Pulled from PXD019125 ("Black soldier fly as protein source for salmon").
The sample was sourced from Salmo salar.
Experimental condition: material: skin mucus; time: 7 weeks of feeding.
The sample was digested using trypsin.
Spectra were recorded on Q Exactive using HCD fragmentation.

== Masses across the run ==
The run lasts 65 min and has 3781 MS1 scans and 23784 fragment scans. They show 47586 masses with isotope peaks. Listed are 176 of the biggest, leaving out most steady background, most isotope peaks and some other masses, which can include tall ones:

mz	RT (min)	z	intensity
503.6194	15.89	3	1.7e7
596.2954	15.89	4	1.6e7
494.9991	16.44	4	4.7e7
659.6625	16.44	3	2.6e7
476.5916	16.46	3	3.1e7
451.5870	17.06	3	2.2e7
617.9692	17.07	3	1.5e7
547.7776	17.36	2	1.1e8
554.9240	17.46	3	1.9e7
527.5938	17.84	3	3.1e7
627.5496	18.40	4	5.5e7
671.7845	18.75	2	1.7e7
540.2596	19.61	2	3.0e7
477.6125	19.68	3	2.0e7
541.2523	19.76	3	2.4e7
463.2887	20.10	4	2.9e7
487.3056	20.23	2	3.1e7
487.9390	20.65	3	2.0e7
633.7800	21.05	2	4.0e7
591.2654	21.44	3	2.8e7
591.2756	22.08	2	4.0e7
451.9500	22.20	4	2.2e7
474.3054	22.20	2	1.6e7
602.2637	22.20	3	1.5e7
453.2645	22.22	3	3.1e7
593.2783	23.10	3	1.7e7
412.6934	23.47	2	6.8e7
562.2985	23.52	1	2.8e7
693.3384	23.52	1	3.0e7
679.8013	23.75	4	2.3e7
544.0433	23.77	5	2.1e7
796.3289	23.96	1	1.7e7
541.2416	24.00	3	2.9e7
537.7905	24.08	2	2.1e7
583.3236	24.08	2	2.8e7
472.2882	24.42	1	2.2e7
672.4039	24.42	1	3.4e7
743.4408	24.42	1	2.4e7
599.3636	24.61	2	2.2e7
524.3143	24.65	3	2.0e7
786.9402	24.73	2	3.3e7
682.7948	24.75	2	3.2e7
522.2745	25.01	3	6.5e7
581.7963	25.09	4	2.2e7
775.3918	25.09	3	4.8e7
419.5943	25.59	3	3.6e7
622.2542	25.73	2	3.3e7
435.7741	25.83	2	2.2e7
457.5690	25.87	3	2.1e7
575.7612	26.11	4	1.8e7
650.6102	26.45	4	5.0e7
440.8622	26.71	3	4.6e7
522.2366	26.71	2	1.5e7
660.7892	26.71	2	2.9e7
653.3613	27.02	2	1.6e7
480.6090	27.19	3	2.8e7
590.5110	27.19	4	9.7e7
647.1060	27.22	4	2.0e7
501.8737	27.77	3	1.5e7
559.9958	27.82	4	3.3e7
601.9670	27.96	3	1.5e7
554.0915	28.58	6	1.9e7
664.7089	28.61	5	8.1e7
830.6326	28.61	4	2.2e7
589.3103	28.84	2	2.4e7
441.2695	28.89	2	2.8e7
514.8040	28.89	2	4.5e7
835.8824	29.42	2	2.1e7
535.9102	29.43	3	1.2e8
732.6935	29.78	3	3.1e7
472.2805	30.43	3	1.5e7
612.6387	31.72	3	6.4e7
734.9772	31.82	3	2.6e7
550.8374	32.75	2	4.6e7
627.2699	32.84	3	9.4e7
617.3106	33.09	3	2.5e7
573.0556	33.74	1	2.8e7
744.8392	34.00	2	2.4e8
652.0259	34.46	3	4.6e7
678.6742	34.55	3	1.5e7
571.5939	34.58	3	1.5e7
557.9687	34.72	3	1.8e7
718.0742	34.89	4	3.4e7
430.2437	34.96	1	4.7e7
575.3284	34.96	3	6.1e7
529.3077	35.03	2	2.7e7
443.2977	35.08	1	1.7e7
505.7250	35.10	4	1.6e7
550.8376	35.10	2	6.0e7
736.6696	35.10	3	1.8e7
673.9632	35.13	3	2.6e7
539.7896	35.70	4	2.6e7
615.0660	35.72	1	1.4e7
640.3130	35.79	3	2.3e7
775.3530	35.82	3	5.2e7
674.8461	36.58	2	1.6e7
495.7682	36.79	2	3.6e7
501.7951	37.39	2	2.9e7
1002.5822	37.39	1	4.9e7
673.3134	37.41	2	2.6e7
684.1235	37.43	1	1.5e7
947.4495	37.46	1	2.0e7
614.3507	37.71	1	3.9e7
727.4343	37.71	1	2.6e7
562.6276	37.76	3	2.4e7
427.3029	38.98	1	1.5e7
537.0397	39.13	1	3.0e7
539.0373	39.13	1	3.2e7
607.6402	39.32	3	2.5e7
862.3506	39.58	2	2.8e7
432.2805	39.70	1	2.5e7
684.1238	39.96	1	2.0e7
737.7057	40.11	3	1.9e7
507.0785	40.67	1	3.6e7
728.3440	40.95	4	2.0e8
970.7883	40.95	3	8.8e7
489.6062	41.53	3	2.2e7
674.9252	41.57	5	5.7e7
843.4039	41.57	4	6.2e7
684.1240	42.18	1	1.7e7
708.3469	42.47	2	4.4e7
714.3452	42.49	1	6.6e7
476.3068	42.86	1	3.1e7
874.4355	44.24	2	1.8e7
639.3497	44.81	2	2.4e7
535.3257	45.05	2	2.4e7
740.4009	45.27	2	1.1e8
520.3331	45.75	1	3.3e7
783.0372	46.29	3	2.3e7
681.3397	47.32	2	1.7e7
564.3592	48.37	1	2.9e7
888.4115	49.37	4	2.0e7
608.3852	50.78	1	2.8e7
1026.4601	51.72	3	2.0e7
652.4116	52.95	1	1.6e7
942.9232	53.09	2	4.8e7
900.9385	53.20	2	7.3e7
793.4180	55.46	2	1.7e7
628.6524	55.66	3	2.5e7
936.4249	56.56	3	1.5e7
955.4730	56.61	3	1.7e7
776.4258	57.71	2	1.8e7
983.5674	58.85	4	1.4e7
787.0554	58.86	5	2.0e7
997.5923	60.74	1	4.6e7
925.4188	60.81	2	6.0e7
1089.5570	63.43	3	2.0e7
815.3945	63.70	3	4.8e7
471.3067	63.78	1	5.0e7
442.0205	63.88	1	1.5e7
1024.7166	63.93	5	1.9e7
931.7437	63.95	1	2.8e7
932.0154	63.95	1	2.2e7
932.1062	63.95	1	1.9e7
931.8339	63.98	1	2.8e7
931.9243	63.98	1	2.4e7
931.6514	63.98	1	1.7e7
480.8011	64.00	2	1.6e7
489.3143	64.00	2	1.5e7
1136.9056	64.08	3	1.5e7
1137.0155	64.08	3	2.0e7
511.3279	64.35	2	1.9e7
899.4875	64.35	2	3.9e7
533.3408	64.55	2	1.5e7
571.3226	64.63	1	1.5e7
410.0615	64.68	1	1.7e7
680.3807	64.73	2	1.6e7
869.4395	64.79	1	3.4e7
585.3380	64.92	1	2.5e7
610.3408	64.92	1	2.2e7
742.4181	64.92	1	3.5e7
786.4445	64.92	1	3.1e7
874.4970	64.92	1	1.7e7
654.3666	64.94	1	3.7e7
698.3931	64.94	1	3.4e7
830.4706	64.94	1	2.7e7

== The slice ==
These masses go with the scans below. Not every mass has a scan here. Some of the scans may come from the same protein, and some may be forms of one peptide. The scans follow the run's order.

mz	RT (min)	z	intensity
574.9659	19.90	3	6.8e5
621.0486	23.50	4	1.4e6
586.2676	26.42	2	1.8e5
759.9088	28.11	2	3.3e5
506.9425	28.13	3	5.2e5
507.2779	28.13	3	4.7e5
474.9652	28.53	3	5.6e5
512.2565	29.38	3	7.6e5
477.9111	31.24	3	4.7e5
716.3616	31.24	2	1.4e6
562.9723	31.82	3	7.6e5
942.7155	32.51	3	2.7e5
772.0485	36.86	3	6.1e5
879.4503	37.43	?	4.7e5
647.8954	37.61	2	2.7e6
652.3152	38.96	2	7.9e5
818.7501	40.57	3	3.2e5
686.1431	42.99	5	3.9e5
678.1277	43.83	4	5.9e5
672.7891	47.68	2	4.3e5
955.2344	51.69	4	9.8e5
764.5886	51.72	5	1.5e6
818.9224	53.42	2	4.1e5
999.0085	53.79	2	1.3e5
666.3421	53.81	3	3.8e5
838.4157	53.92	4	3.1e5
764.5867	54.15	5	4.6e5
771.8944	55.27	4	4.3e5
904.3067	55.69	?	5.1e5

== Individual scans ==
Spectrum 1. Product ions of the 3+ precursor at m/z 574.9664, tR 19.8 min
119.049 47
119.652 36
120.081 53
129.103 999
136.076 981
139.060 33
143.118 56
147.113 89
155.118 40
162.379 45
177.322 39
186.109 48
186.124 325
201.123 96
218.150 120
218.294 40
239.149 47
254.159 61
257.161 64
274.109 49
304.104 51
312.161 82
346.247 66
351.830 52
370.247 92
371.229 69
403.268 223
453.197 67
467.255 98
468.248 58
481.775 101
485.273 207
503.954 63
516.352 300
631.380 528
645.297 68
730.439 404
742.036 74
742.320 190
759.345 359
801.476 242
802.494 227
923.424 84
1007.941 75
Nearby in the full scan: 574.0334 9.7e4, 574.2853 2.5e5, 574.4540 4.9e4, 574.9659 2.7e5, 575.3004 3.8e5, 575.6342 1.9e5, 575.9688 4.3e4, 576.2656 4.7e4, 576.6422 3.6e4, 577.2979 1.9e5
Annotated peaks: 129.103 (y1-H2O), 136.076 (immonium Y), 147.113 (y1), 186.124 (int GK), 201.123 (y2-NH3), 218.150 (y2), 257.161 (int GKA), 346.247 (y3), 370.247 (int LGKA), 371.229 (b3), 403.268 (y4), 453.197 (b7-NH3^2), 467.255 (b4-H2O), 468.248 (b4-NH3), 485.273 (b4), 516.352 (y5), 631.380 (y6), 645.297 (b5), 730.439 (y7), 742.320 (b6-NH3), 759.345 (b6), 801.476 (y8)
Peptide call: KLENC(cam)NYAVDLGKAK
Match probability: 0.99

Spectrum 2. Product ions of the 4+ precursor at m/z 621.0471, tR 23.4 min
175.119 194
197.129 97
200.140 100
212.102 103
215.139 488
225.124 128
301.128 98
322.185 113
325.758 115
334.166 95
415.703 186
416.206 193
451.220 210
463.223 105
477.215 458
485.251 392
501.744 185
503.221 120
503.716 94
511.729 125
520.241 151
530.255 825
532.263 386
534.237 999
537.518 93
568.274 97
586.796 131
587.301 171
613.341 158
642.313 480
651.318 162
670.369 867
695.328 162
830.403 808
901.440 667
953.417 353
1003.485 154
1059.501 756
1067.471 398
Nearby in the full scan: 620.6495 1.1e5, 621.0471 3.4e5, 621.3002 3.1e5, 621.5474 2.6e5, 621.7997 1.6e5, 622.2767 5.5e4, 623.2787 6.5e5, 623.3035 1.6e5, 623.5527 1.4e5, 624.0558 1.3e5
Annotated peaks: 175.119 (y1), 301.128 (int HY), 322.185 (y2), 415.703 (y6^2), 416.206 (y6^2 isotope), 451.220 (y7^2), 477.215 (b9^2), 485.251 (y3), 501.744 (y8^2), 530.255 (y9^2), 532.263 (b5), 534.237 (b10^2), 586.796 (y10^2), 587.301 (y10^2 isotope), 613.341 (y4), 642.313 (y11-H2O^2), 651.318 (y11^2), 670.369 (y5), 695.328 (b6), 830.403 (y6), 901.440 (y7), 953.417 (b9), 1059.501 (y9), 1067.471 (b10)
Peptide call: TGVHHYSGNNIELGTAC(cam)GKYFR
Match probability: 0.99

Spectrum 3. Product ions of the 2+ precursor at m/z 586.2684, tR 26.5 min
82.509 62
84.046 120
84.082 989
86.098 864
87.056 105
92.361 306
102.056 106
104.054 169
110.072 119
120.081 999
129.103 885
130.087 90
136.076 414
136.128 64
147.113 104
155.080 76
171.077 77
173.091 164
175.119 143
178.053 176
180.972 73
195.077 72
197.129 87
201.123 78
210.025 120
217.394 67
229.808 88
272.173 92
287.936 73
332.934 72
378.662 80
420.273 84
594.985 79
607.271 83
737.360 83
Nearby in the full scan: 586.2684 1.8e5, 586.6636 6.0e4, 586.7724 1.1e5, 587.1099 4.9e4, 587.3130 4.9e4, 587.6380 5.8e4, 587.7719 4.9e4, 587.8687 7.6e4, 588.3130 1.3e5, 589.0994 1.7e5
Annotated peaks: none
Peptide call: unassigned

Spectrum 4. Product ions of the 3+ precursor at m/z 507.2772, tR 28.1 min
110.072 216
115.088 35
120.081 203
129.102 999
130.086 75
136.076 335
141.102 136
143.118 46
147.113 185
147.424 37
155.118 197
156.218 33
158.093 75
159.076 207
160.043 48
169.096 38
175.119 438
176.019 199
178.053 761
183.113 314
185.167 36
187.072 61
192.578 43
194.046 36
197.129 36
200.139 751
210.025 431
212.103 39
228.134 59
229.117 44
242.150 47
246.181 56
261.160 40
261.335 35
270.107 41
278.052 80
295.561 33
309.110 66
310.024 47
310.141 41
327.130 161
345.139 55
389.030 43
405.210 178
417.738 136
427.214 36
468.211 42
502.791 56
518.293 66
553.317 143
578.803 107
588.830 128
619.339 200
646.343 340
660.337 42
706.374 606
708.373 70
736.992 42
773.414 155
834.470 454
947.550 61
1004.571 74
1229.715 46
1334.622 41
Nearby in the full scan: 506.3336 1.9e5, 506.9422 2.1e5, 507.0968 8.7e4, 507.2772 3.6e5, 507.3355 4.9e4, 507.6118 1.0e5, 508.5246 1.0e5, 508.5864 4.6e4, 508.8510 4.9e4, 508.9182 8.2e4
Annotated peaks: 158.093 (y1-NH3), 175.119 (y1), 200.139 (a2), 228.134 (b2), 345.139 (int DATG), 405.210 (y3), 417.738 (y7^2), 502.791 (y9^2), 518.293 (y4), 553.317 (y10^2), 588.830 (y11^2), 619.339 (y5), 646.343 (y12^2), 706.374 (y6), 834.470 (y7), 947.550 (y8), 1004.571 (y9)
Peptide call: NLDATGIKSTLTER picked at isotope +1
Match probability: 0.99

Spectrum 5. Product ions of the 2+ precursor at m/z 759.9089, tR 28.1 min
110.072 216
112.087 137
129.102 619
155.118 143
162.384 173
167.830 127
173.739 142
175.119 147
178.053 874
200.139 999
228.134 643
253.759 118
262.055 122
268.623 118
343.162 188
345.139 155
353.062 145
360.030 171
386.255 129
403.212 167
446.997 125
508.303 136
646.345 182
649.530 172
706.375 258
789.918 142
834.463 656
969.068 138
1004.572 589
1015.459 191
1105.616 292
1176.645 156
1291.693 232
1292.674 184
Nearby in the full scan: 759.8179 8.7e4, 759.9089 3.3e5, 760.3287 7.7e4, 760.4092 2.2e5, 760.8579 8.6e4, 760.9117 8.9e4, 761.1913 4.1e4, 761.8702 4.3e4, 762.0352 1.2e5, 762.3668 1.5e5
Annotated peaks: 112.087 (immonium R-NH3), 175.119 (y1), 200.139 (a2), 228.134 (b2), 343.162 (b3), 345.139 (int DATG), 646.345 (y12^2), 706.375 (y6), 834.463 (y7), 1004.572 (y9), 1105.616 (y10), 1176.645 (y11), 1291.693 (y12)
Peptide call: NLDATGIKSTLTER
Match probability: 0.99

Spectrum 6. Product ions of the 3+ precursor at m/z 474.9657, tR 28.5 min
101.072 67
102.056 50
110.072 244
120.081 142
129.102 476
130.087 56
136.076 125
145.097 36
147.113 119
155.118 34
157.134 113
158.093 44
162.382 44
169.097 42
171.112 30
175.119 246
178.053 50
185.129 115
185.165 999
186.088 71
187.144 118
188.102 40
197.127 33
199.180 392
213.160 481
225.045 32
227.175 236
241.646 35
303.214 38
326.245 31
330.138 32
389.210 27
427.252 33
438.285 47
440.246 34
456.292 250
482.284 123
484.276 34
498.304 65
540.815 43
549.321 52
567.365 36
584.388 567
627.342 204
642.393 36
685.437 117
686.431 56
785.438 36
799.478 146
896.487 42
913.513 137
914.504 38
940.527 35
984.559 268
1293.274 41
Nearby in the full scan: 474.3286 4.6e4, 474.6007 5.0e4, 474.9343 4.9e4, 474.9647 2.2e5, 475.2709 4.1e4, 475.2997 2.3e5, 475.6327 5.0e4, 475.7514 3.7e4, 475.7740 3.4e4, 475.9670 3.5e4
Annotated peaks: 129.102 (y1-H2O), 130.087 (y1-NH3), 147.113 (y1), 157.134 (int LA-CO), 158.093 (int AN-CO), 169.097 (int PA), 185.129 (int LA), 185.165 (a2), 186.088 (int AN), 199.180 (int IL-CO), 213.160 (b2), 227.175 (int IL), 303.214 (y2), 326.245 (b3), 330.138 (int NNT), 438.285 (int PALR), 540.815 (y10-NH3^2), 549.321 (y10^2), 567.365 (y5-NH3), 584.388 (y5), 685.437 (y6), 799.478 (y7), 896.487 (y8-NH3), 913.513 (y8), 984.559 (y9)
Peptide call: LVILANNTPALRK
Match probability: 0.99

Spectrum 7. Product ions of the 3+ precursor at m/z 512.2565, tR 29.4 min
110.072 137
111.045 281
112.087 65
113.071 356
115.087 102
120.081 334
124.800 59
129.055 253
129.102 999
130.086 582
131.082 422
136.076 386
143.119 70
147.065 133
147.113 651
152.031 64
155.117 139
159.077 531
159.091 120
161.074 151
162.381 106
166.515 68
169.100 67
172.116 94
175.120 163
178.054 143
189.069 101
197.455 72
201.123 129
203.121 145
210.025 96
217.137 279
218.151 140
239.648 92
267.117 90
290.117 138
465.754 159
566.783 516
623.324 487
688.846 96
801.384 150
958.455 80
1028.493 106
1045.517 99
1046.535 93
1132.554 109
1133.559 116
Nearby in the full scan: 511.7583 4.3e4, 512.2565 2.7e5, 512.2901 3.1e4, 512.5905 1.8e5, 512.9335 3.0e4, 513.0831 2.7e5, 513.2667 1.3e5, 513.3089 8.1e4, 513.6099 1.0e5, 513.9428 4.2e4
Annotated peaks: 112.087 (immonium R-NH3), 129.102 (y1-H2O), 130.086 (y1-NH3), 131.082 (a2), 147.113 (y1), 159.077 (b2), 161.074 (int GM-CO), 189.069 (int GM), 201.123 (y2-NH3), 218.151 (y2), 290.117 (b3), 465.754 (y8^2), 566.783 (y10^2), 623.324 (y11^2), 688.846 (y12^2), 1028.493 (y9-NH3), 1045.517 (y9), 1132.554 (y10), 1133.559 (y10 isotope)
Peptide call: TGMLSDVDRLDNAK
Match probability: 0.99

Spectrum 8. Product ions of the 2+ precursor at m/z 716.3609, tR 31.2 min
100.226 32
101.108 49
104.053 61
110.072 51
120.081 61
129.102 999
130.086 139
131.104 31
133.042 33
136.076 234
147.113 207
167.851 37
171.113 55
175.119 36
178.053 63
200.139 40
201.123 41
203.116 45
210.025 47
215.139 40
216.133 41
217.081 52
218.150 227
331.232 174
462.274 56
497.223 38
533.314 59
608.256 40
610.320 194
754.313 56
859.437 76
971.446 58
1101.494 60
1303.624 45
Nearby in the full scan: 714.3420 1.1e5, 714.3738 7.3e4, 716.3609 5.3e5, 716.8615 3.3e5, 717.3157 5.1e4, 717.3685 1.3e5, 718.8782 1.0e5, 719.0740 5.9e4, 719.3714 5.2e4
Annotated peaks: 101.108 (a1), 104.053 (immonium M), 129.102 (y1-H2O), 130.086 (y1-NH3), 136.076 (immonium Y), 147.113 (y1), 200.139 (y2-H2O), 201.123 (y2-NH3), 216.133 (b2), 217.081 (int SE), 218.150 (y2), 331.232 (y3), 462.274 (y4), 533.314 (y5), 859.437 (y7), 971.446 (y8-NH3), 1101.494 (b9), 1303.624 (y11)
Peptide call: KSEVEYYAMLAK
Match probability: 0.99

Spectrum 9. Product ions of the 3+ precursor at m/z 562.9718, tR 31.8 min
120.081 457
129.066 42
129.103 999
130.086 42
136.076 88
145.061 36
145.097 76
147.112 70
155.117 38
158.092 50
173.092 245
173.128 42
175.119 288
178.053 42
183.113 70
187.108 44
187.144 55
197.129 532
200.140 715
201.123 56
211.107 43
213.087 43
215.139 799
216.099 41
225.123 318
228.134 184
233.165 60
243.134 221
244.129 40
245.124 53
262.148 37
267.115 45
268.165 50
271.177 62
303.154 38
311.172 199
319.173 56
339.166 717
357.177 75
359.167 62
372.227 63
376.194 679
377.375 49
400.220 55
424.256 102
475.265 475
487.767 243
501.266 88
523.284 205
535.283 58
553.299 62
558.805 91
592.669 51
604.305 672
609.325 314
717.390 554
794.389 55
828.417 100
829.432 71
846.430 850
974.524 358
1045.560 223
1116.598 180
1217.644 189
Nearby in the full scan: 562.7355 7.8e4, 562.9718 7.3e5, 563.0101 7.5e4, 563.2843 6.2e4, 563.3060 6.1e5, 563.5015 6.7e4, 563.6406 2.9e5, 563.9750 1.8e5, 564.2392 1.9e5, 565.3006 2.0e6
Annotated peaks: 145.061 (int GS), 145.097 (int TA-CO), 158.092 (y1-NH3), 173.092 (int TA), 175.119 (y1), 200.140 (int AK), 215.139 (a2), 225.123 (b2-H2O), 228.134 (int LN), 243.134 (b2), 244.129 (int TAA), 245.124 (y2-NH3), 262.148 (y2), 271.177 (int AAK), 319.173 (y3), 339.166 (b3-H2O), 357.177 (b3), 359.167 (y4-NH3), 372.227 (int TAAK), 376.194 (y4), 400.220 (int NITA), 475.265 (y5), 487.767 (y9^2), 523.284 (y10^2), 553.299 (b5-H2O), 558.805 (y11^2), 604.305 (y6), 609.325 (y12^2), 717.390 (y7), 828.417 (y8-H2O), 846.430 (y8), 974.524 (y9), 1045.560 (y10), 1116.598 (y11), 1217.644 (y12)
Peptide call: ELNITAAKEIEVGGSR
Match probability: 0.99

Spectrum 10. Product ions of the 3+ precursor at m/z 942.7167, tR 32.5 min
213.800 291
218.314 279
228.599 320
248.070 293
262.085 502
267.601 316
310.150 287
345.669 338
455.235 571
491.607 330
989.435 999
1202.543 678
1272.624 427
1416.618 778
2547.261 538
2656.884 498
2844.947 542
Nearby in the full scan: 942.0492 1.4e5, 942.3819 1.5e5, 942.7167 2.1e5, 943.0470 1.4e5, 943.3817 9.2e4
Annotated peaks: 248.070 (int SC(cam)), 262.085 (b2), 455.235 (y4), 989.435 (y8), 1202.543 (y10), 1416.618 (y12)
Peptide call: C(cam)TC(cam)TMTGVSC(cam)SYDVNVC(cam)TC(cam)LHNGK picked at isotope +2
Match probability: 0.60
Alternatives: other - 0.40

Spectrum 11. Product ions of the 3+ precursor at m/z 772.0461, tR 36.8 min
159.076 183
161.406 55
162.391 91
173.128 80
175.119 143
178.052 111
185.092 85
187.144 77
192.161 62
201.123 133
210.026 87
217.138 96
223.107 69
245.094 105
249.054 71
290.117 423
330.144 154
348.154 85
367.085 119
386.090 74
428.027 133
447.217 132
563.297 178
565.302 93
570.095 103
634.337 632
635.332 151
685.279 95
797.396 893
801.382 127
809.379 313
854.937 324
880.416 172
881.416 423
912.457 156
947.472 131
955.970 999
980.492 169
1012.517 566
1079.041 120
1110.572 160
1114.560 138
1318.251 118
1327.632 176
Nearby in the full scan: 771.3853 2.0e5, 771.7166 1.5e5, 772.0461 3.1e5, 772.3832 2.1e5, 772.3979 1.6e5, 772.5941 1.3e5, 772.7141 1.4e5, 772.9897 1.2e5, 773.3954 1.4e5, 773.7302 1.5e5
Annotated peaks: 159.076 (b2), 173.128 (int LS-CO), 175.119 (y1), 201.123 (int LS), 290.117 (b3), 563.297 (y5), 634.337 (y6), 797.396 (y7), 854.937 (y15^2), 912.457 (y16^2), 955.970 (y17^2), 1012.517 (y18^2), 1110.572 (y10)
Peptide call: TGMLSDVDRLDNAKYAVSMAR picked at isotope +1
Match probability: 0.99

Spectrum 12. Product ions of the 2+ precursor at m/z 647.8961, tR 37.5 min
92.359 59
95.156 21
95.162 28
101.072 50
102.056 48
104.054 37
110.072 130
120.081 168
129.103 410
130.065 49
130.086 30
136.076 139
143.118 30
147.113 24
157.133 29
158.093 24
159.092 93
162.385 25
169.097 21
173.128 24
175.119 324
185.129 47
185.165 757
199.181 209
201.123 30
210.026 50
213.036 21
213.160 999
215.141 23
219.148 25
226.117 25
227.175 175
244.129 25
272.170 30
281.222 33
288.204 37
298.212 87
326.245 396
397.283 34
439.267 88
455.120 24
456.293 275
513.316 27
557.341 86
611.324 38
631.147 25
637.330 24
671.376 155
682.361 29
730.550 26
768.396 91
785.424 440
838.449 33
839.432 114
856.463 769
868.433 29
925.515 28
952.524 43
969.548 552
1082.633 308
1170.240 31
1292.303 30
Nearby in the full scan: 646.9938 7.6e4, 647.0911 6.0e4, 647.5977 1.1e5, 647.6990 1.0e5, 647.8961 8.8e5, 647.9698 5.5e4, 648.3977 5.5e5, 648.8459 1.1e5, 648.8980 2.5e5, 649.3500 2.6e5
Against scan 6, the neutral mass is about 128.10 Da lighter. Recurring here: scan 6's b2 and b3. Shifted by that mass: scan 6's y2 to 175.119 (y1 here), y5 to 456.293 (y4 here), y6 to 557.341 (y5 here), y8 to 785.424 (y7 here), y9 to 856.463 (y8 here).
Annotated peaks: 157.133 (int LA-CO), 158.093 (y1-NH3), 169.097 (int PA), 175.119 (y1), 185.129 (int LA), 185.165 (a2), 199.181 (int IL-CO), 213.160 (b2), 227.175 (int IL), 288.204 (y2), 298.212 (int ILA), 326.245 (b3), 397.283 (int VILA), 439.267 (y4-NH3), 456.293 (y4), 557.341 (y5), 768.396 (y7-NH3), 785.424 (y7), 838.449 (y8-H2O), 839.432 (y8-NH3), 856.463 (y8), 952.524 (y9-NH3), 969.548 (y9), 1082.633 (y10)
Peptide call: LVILANNTPALR
Match probability: 0.99

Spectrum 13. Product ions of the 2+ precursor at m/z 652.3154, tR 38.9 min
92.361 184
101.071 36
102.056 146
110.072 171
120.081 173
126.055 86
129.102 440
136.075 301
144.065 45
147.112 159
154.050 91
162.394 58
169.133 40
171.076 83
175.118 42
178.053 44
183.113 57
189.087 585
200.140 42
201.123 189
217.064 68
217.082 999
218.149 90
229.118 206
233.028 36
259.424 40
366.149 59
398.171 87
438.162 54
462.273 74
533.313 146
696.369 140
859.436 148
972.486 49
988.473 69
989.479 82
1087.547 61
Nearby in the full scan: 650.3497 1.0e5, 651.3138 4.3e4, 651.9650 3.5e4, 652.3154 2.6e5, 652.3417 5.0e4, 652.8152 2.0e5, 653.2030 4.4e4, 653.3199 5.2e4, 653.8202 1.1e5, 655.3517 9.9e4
Against scan 8, the neutral mass is about 128.09 Da lighter. Shared peaks include scan 8's y1, y2, y4, y5 and y7.
Annotated peaks: 102.056 (immonium E), 129.102 (y1-H2O), 136.075 (immonium Y), 147.112 (y1), 189.087 (a2), 200.140 (y2-H2O), 201.123 (y2-NH3), 217.082 (b2), 218.149 (y2), 229.118 (int EV), 366.149 (int YAM), 398.171 (int YYA), 462.273 (y4), 533.313 (y5), 696.369 (y6), 859.436 (y7), 988.473 (y8), 989.479 (y8 isotope), 1087.547 (y9)
Peptide call: SEVEYYAMLAK
Match probability: 0.99

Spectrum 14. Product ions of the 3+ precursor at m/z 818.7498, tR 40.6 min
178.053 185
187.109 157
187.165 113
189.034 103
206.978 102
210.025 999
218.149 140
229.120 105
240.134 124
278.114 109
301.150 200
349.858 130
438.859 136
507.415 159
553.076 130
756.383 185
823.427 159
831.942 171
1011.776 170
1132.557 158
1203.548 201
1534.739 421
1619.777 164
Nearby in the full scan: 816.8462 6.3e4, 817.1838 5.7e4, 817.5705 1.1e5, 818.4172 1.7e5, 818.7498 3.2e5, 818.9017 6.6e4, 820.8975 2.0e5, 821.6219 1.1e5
Annotated peaks: 187.109 (b2), 218.149 (y2), 301.150 (b3), 756.383 (y20^3), 823.427 (y15-NH3^2), 831.942 (y15^2), 1132.557 (y10), 1534.739 (y14)
Peptide call: SVNYDLVKTGMLSDVDRLDNAK picked at isotope +1
Match probability: 0.90

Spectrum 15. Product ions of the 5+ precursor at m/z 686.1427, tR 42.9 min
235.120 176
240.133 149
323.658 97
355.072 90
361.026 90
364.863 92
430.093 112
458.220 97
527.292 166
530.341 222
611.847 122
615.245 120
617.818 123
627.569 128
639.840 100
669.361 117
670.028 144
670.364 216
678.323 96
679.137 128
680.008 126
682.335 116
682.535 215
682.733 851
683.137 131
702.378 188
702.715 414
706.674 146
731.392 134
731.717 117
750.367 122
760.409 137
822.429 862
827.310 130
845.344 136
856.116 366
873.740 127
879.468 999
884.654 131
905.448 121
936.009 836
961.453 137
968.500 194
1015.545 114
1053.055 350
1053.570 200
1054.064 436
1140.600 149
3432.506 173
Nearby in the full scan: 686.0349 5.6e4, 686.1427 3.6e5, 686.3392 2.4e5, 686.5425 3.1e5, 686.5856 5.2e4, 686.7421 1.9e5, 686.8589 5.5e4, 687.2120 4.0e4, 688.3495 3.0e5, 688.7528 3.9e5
Annotated peaks: none
Peptide call: no reliable match

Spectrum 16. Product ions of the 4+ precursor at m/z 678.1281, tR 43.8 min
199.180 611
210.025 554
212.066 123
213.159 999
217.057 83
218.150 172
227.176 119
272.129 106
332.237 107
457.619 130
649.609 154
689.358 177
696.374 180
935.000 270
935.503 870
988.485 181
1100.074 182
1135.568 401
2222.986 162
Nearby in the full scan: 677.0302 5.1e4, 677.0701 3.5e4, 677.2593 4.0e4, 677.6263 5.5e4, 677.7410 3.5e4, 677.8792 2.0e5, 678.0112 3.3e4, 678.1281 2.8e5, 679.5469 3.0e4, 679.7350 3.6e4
Annotated peaks: 213.159 (b2), 218.150 (y2), 696.374 (y6), 935.000 (y16^2), 935.503 (y16^2 isotope), 988.485 (y8)
Peptide call: LVILANNTPALRKSEVEYYAMLAK picked at isotope +2
Match probability: 0.50
Alternatives: other - 0.50

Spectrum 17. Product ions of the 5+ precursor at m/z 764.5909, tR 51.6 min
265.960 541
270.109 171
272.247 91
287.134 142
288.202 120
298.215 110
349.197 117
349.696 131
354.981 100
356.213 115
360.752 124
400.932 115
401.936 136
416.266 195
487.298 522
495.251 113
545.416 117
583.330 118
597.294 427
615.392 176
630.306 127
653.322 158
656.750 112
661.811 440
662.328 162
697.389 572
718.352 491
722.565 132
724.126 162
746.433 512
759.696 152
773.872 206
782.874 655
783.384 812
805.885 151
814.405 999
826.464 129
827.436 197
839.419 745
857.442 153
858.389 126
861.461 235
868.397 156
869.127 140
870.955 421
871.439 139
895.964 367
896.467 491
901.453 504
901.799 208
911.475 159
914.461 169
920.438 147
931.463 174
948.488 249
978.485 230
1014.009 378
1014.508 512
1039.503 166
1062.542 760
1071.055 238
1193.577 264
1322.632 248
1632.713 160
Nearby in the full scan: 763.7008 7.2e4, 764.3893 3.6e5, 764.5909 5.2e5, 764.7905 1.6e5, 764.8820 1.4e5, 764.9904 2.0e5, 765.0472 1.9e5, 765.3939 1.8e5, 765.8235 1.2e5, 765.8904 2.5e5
Annotated peaks: 287.134 (int SQA), 288.202 (y2), 298.215 (int ALL), 416.266 (y3), 487.298 (y4), 495.251 (b13^3), 597.294 (y10^2), 615.392 (y5), 661.811 (y11^2), 718.352 (y12^2), 746.433 (y6), 773.872 (y13-H2O^2), 782.874 (y13^2), 805.885 (b15-NH3^2), 814.405 (b15^2), 839.419 (y14^2), 861.461 (y7), 870.955 (b16^2), 895.964 (y15^2), 896.467 (y15^2 isotope), 914.461 (b17^2), 931.463 (y16^2), 948.488 (y8), 978.485 (b18^2), 1014.009 (b19^2), 1014.508 (b19^2 isotope), 1062.542 (y9), 1193.577 (y10), 1322.632 (y11)
Peptide call: IVKPNGEKPDEFESGISQALLELEMNSDMKAQLR picked at isotope +2
Match probability: 0.99

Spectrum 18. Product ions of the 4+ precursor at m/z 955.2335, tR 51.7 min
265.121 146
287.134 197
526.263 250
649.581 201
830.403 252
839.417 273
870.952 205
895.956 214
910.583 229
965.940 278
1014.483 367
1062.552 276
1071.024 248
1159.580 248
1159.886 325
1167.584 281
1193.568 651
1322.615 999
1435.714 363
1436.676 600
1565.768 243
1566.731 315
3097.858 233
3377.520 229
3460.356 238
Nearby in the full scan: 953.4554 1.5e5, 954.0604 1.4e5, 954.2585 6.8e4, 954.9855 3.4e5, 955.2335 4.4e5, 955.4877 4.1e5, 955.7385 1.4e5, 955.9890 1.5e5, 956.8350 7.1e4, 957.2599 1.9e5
Annotated peaks: 287.134 (int SQA), 526.263 (int PNGEK), 830.403 (y14-H2O^2), 839.417 (y14^2), 870.952 (b16^2), 895.956 (y15^2), 1062.552 (y9), 1159.580 (y31^3), 1167.584 (y21^2), 1193.568 (y10), 1322.615 (y11), 1435.714 (y12)
Peptide call: IVKPNGEKPDEFESGISQALLELEMNSDMKAQLR picked at isotope +1
Match probability: 0.50
Alternatives: IVKPN(deam)GEKPDEFESGISQALLELEMNSDMKAQLR - 0.35

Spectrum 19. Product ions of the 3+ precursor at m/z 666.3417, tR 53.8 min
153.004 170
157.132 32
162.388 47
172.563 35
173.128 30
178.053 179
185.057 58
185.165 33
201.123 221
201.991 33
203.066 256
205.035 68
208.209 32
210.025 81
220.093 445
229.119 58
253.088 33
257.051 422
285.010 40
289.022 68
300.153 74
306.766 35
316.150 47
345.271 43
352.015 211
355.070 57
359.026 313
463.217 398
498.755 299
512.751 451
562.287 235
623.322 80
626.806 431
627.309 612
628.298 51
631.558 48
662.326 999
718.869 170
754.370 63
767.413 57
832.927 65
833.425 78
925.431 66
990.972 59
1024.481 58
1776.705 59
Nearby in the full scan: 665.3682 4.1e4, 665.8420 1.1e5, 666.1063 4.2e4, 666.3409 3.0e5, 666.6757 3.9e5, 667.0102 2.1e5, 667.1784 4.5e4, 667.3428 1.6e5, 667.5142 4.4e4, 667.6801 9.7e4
Annotated peaks: 173.128 (a2), 201.123 (b2), 203.066 (y2-NH3), 220.093 (y2), 229.119 (int VE), 300.153 (int VEA), 316.150 (y3-NH3), 463.217 (b8^2), 512.751 (b9^2), 562.287 (b10^2), 623.322 (b5), 626.806 (b11^2), 627.309 (b11^2 isotope), 662.326 (b12^2), 718.869 (b13^2), 754.370 (b6), 832.927 (b15^2), 833.425 (b15^2 isotope), 925.431 (b8), 1024.481 (b9)
Peptide call: SLREHMGNVVEALIDLSN
Match probability: 0.99

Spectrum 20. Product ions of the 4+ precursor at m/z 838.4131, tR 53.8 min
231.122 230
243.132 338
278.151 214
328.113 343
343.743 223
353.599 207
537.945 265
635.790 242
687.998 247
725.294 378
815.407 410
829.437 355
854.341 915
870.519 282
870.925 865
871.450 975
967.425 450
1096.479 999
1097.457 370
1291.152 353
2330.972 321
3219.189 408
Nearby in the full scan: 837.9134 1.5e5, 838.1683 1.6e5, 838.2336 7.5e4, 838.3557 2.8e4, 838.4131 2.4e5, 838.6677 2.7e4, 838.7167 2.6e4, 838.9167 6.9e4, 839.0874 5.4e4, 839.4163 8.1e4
Annotated peaks: 243.132 (int LE), 278.151 (y2), 725.294 (y6), 854.341 (y7), 871.450 (b16^2), 967.425 (y8), 1096.479 (y9)
Peptide call: IVKPN(deam)GEKPDEFESGISQALLELEMNSDMK picked at isotope +1
Match probability: 0.45
Alternatives: IVKPNGEKPDEFESGISQALLELEMNSDMK picked at isotope +2 - 0.10; other - 0.45

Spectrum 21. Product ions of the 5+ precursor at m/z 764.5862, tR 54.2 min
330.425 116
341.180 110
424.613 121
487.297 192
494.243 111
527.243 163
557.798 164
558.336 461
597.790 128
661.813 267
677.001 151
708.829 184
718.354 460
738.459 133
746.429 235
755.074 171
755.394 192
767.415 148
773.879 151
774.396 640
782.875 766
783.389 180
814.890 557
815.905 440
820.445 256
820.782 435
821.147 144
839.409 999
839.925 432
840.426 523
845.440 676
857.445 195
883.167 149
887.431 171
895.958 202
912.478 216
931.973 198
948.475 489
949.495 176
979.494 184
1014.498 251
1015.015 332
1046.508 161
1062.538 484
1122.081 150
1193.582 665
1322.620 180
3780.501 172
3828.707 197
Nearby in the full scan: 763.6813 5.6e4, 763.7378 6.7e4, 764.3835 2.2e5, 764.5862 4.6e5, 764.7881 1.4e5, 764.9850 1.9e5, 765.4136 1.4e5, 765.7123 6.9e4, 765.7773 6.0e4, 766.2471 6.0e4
Annotated peaks: 341.180 (int KPN(deam)), 487.297 (y4), 527.243 (int PN(deam)GEK), 661.813 (y11^2), 718.354 (y12^2), 746.429 (y6), 773.879 (y13-H2O^2), 782.875 (y13^2), 814.890 (b15^2), 839.409 (y14^2), 887.431 (y15-NH3^2), 895.958 (y15^2), 1014.498 (b19^2), 1062.538 (y9), 1193.582 (y10), 1322.620 (y11)
Peptide call: IVKPN(deam)GEKPDEFESGISQALLELEMNSDMKAQLR picked at isotope +1
Match probability: 0.90

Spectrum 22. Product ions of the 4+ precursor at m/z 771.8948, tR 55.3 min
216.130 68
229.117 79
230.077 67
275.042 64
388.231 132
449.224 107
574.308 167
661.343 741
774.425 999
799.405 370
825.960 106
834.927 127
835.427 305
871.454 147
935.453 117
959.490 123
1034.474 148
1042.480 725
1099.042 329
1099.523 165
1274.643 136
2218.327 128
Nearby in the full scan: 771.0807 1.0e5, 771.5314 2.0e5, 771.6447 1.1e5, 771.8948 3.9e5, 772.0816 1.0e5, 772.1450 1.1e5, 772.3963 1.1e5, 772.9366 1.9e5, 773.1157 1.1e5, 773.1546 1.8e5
Annotated peaks: 229.117 (int DL), 230.077 (int ND), 388.231 (y3), 574.308 (y4), 661.343 (y5), 774.425 (y6), 799.405 (b14^2), 834.927 (b15^2), 835.427 (b15^2 isotope), 1042.480 (b19^2), 1099.042 (b20^2)
Peptide call: RYTLNVLEDLGHGEAANDDLIISWVNR picked at isotope +1
Match probability: 0.90

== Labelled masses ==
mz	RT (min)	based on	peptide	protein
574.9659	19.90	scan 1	KLENC(cam)NYAVDLGKAK	Plastin-3 (A0ABM3ERR7)
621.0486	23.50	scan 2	TGVHHYSGNNIELGTAC(cam)GKYFR	RL30
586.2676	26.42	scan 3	unknown	-
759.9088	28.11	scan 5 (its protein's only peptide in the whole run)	NLDATGIKSTLTER	Scaffold attachment factor B2 isoform X1 (A0A1S3T528) (rests on one peptide)
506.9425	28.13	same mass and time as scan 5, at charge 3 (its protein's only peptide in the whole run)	NLDATGIKSTLTER	Scaffold attachment factor B2 isoform X1 (A0A1S3T528) (rests on one peptide)
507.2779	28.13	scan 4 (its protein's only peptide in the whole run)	NLDATGIKSTLTER picked at isotope +1	Scaffold attachment factor B2 isoform X1 (A0A1S3T528) (rests on one peptide)
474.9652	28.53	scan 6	LVILANNTPALRK	RL30
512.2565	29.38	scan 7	TGMLSDVDRLDNAK	Plastin-3 (A0ABM3ERR7)
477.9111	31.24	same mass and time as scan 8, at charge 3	KSEVEYYAMLAK	RL30
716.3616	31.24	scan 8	KSEVEYYAMLAK	RL30
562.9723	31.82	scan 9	ELNITAAKEIEVGGSR	RS7
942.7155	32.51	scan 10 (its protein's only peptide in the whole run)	C(cam)TC(cam)TMTGVSC(cam)SYDVNVC(cam)TC(cam)LHNGK picked at isotope +2 (uncertain)	Mucin-5AC (A0ABM3E1Z7), if the peptide is right (rests on one peptide)
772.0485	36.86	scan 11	TGMLSDVDRLDNAKYAVSMAR picked at isotope +1	Plastin-3 (A0ABM3ERR7)
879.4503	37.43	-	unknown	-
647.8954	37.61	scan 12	LVILANNTPALR	RL30
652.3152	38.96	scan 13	SEVEYYAMLAK	RL30
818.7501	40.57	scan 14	SVNYDLVKTGMLSDVDRLDNAK picked at isotope +1	Plastin-3 (A0ABM3ERR7)
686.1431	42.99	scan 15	unknown	-
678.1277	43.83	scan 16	LVILANNTPALRKSEVEYYAMLAK picked at isotope +2 (uncertain)	RL30, if the peptide is right
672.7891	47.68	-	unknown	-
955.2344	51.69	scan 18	IVKPNGEKPDEFESGISQALLELEMNSDMKAQLR picked at isotope +1 (uncertain)	RS7
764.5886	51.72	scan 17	IVKPNGEKPDEFESGISQALLELEMNSDMKAQLR picked at isotope +2	RS7
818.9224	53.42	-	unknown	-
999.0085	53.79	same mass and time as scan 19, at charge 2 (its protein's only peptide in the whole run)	SLREHMGNVVEALIDLSN	hypk (rests on one peptide)
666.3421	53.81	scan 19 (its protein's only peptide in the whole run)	SLREHMGNVVEALIDLSN	hypk (rests on one peptide)
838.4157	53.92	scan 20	IVKPN(deam)GEKPDEFESGISQALLELEMNSDMK picked at isotope +1 (only a guess)	RS7, if the peptide is right
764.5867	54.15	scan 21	IVKPN(deam)GEKPDEFESGISQALLELEMNSDMKAQLR picked at isotope +1	RS7
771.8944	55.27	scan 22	RYTLNVLEDLGHGEAANDDLIISWVNR picked at isotope +1	Plastin-3 (A0ABM3ERR7)
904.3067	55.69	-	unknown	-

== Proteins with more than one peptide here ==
- Scans 1, 7, 11, 14 and 22: 5 peptides of Plastin-3 (LOC106604087, A0ABM3ERR7). These scans cover residues 453-467, 498-524 and 560-588 of its 624 residues.
- Scans 2, 6, 8, 12 and 13: 5 peptides of Large ribosomal subunit protein eL30 (RL30, B5X5W5). These scans cover residues 45-90 of its 116 residues. Scan 16 may belong here too.
- Scans 9, 17, 18 and 21: 2 peptides of 40S ribosomal protein S7 (RS7, C0H7D8). These scans cover residues 8-57 of its 201 residues. Scan 20 may belong here too.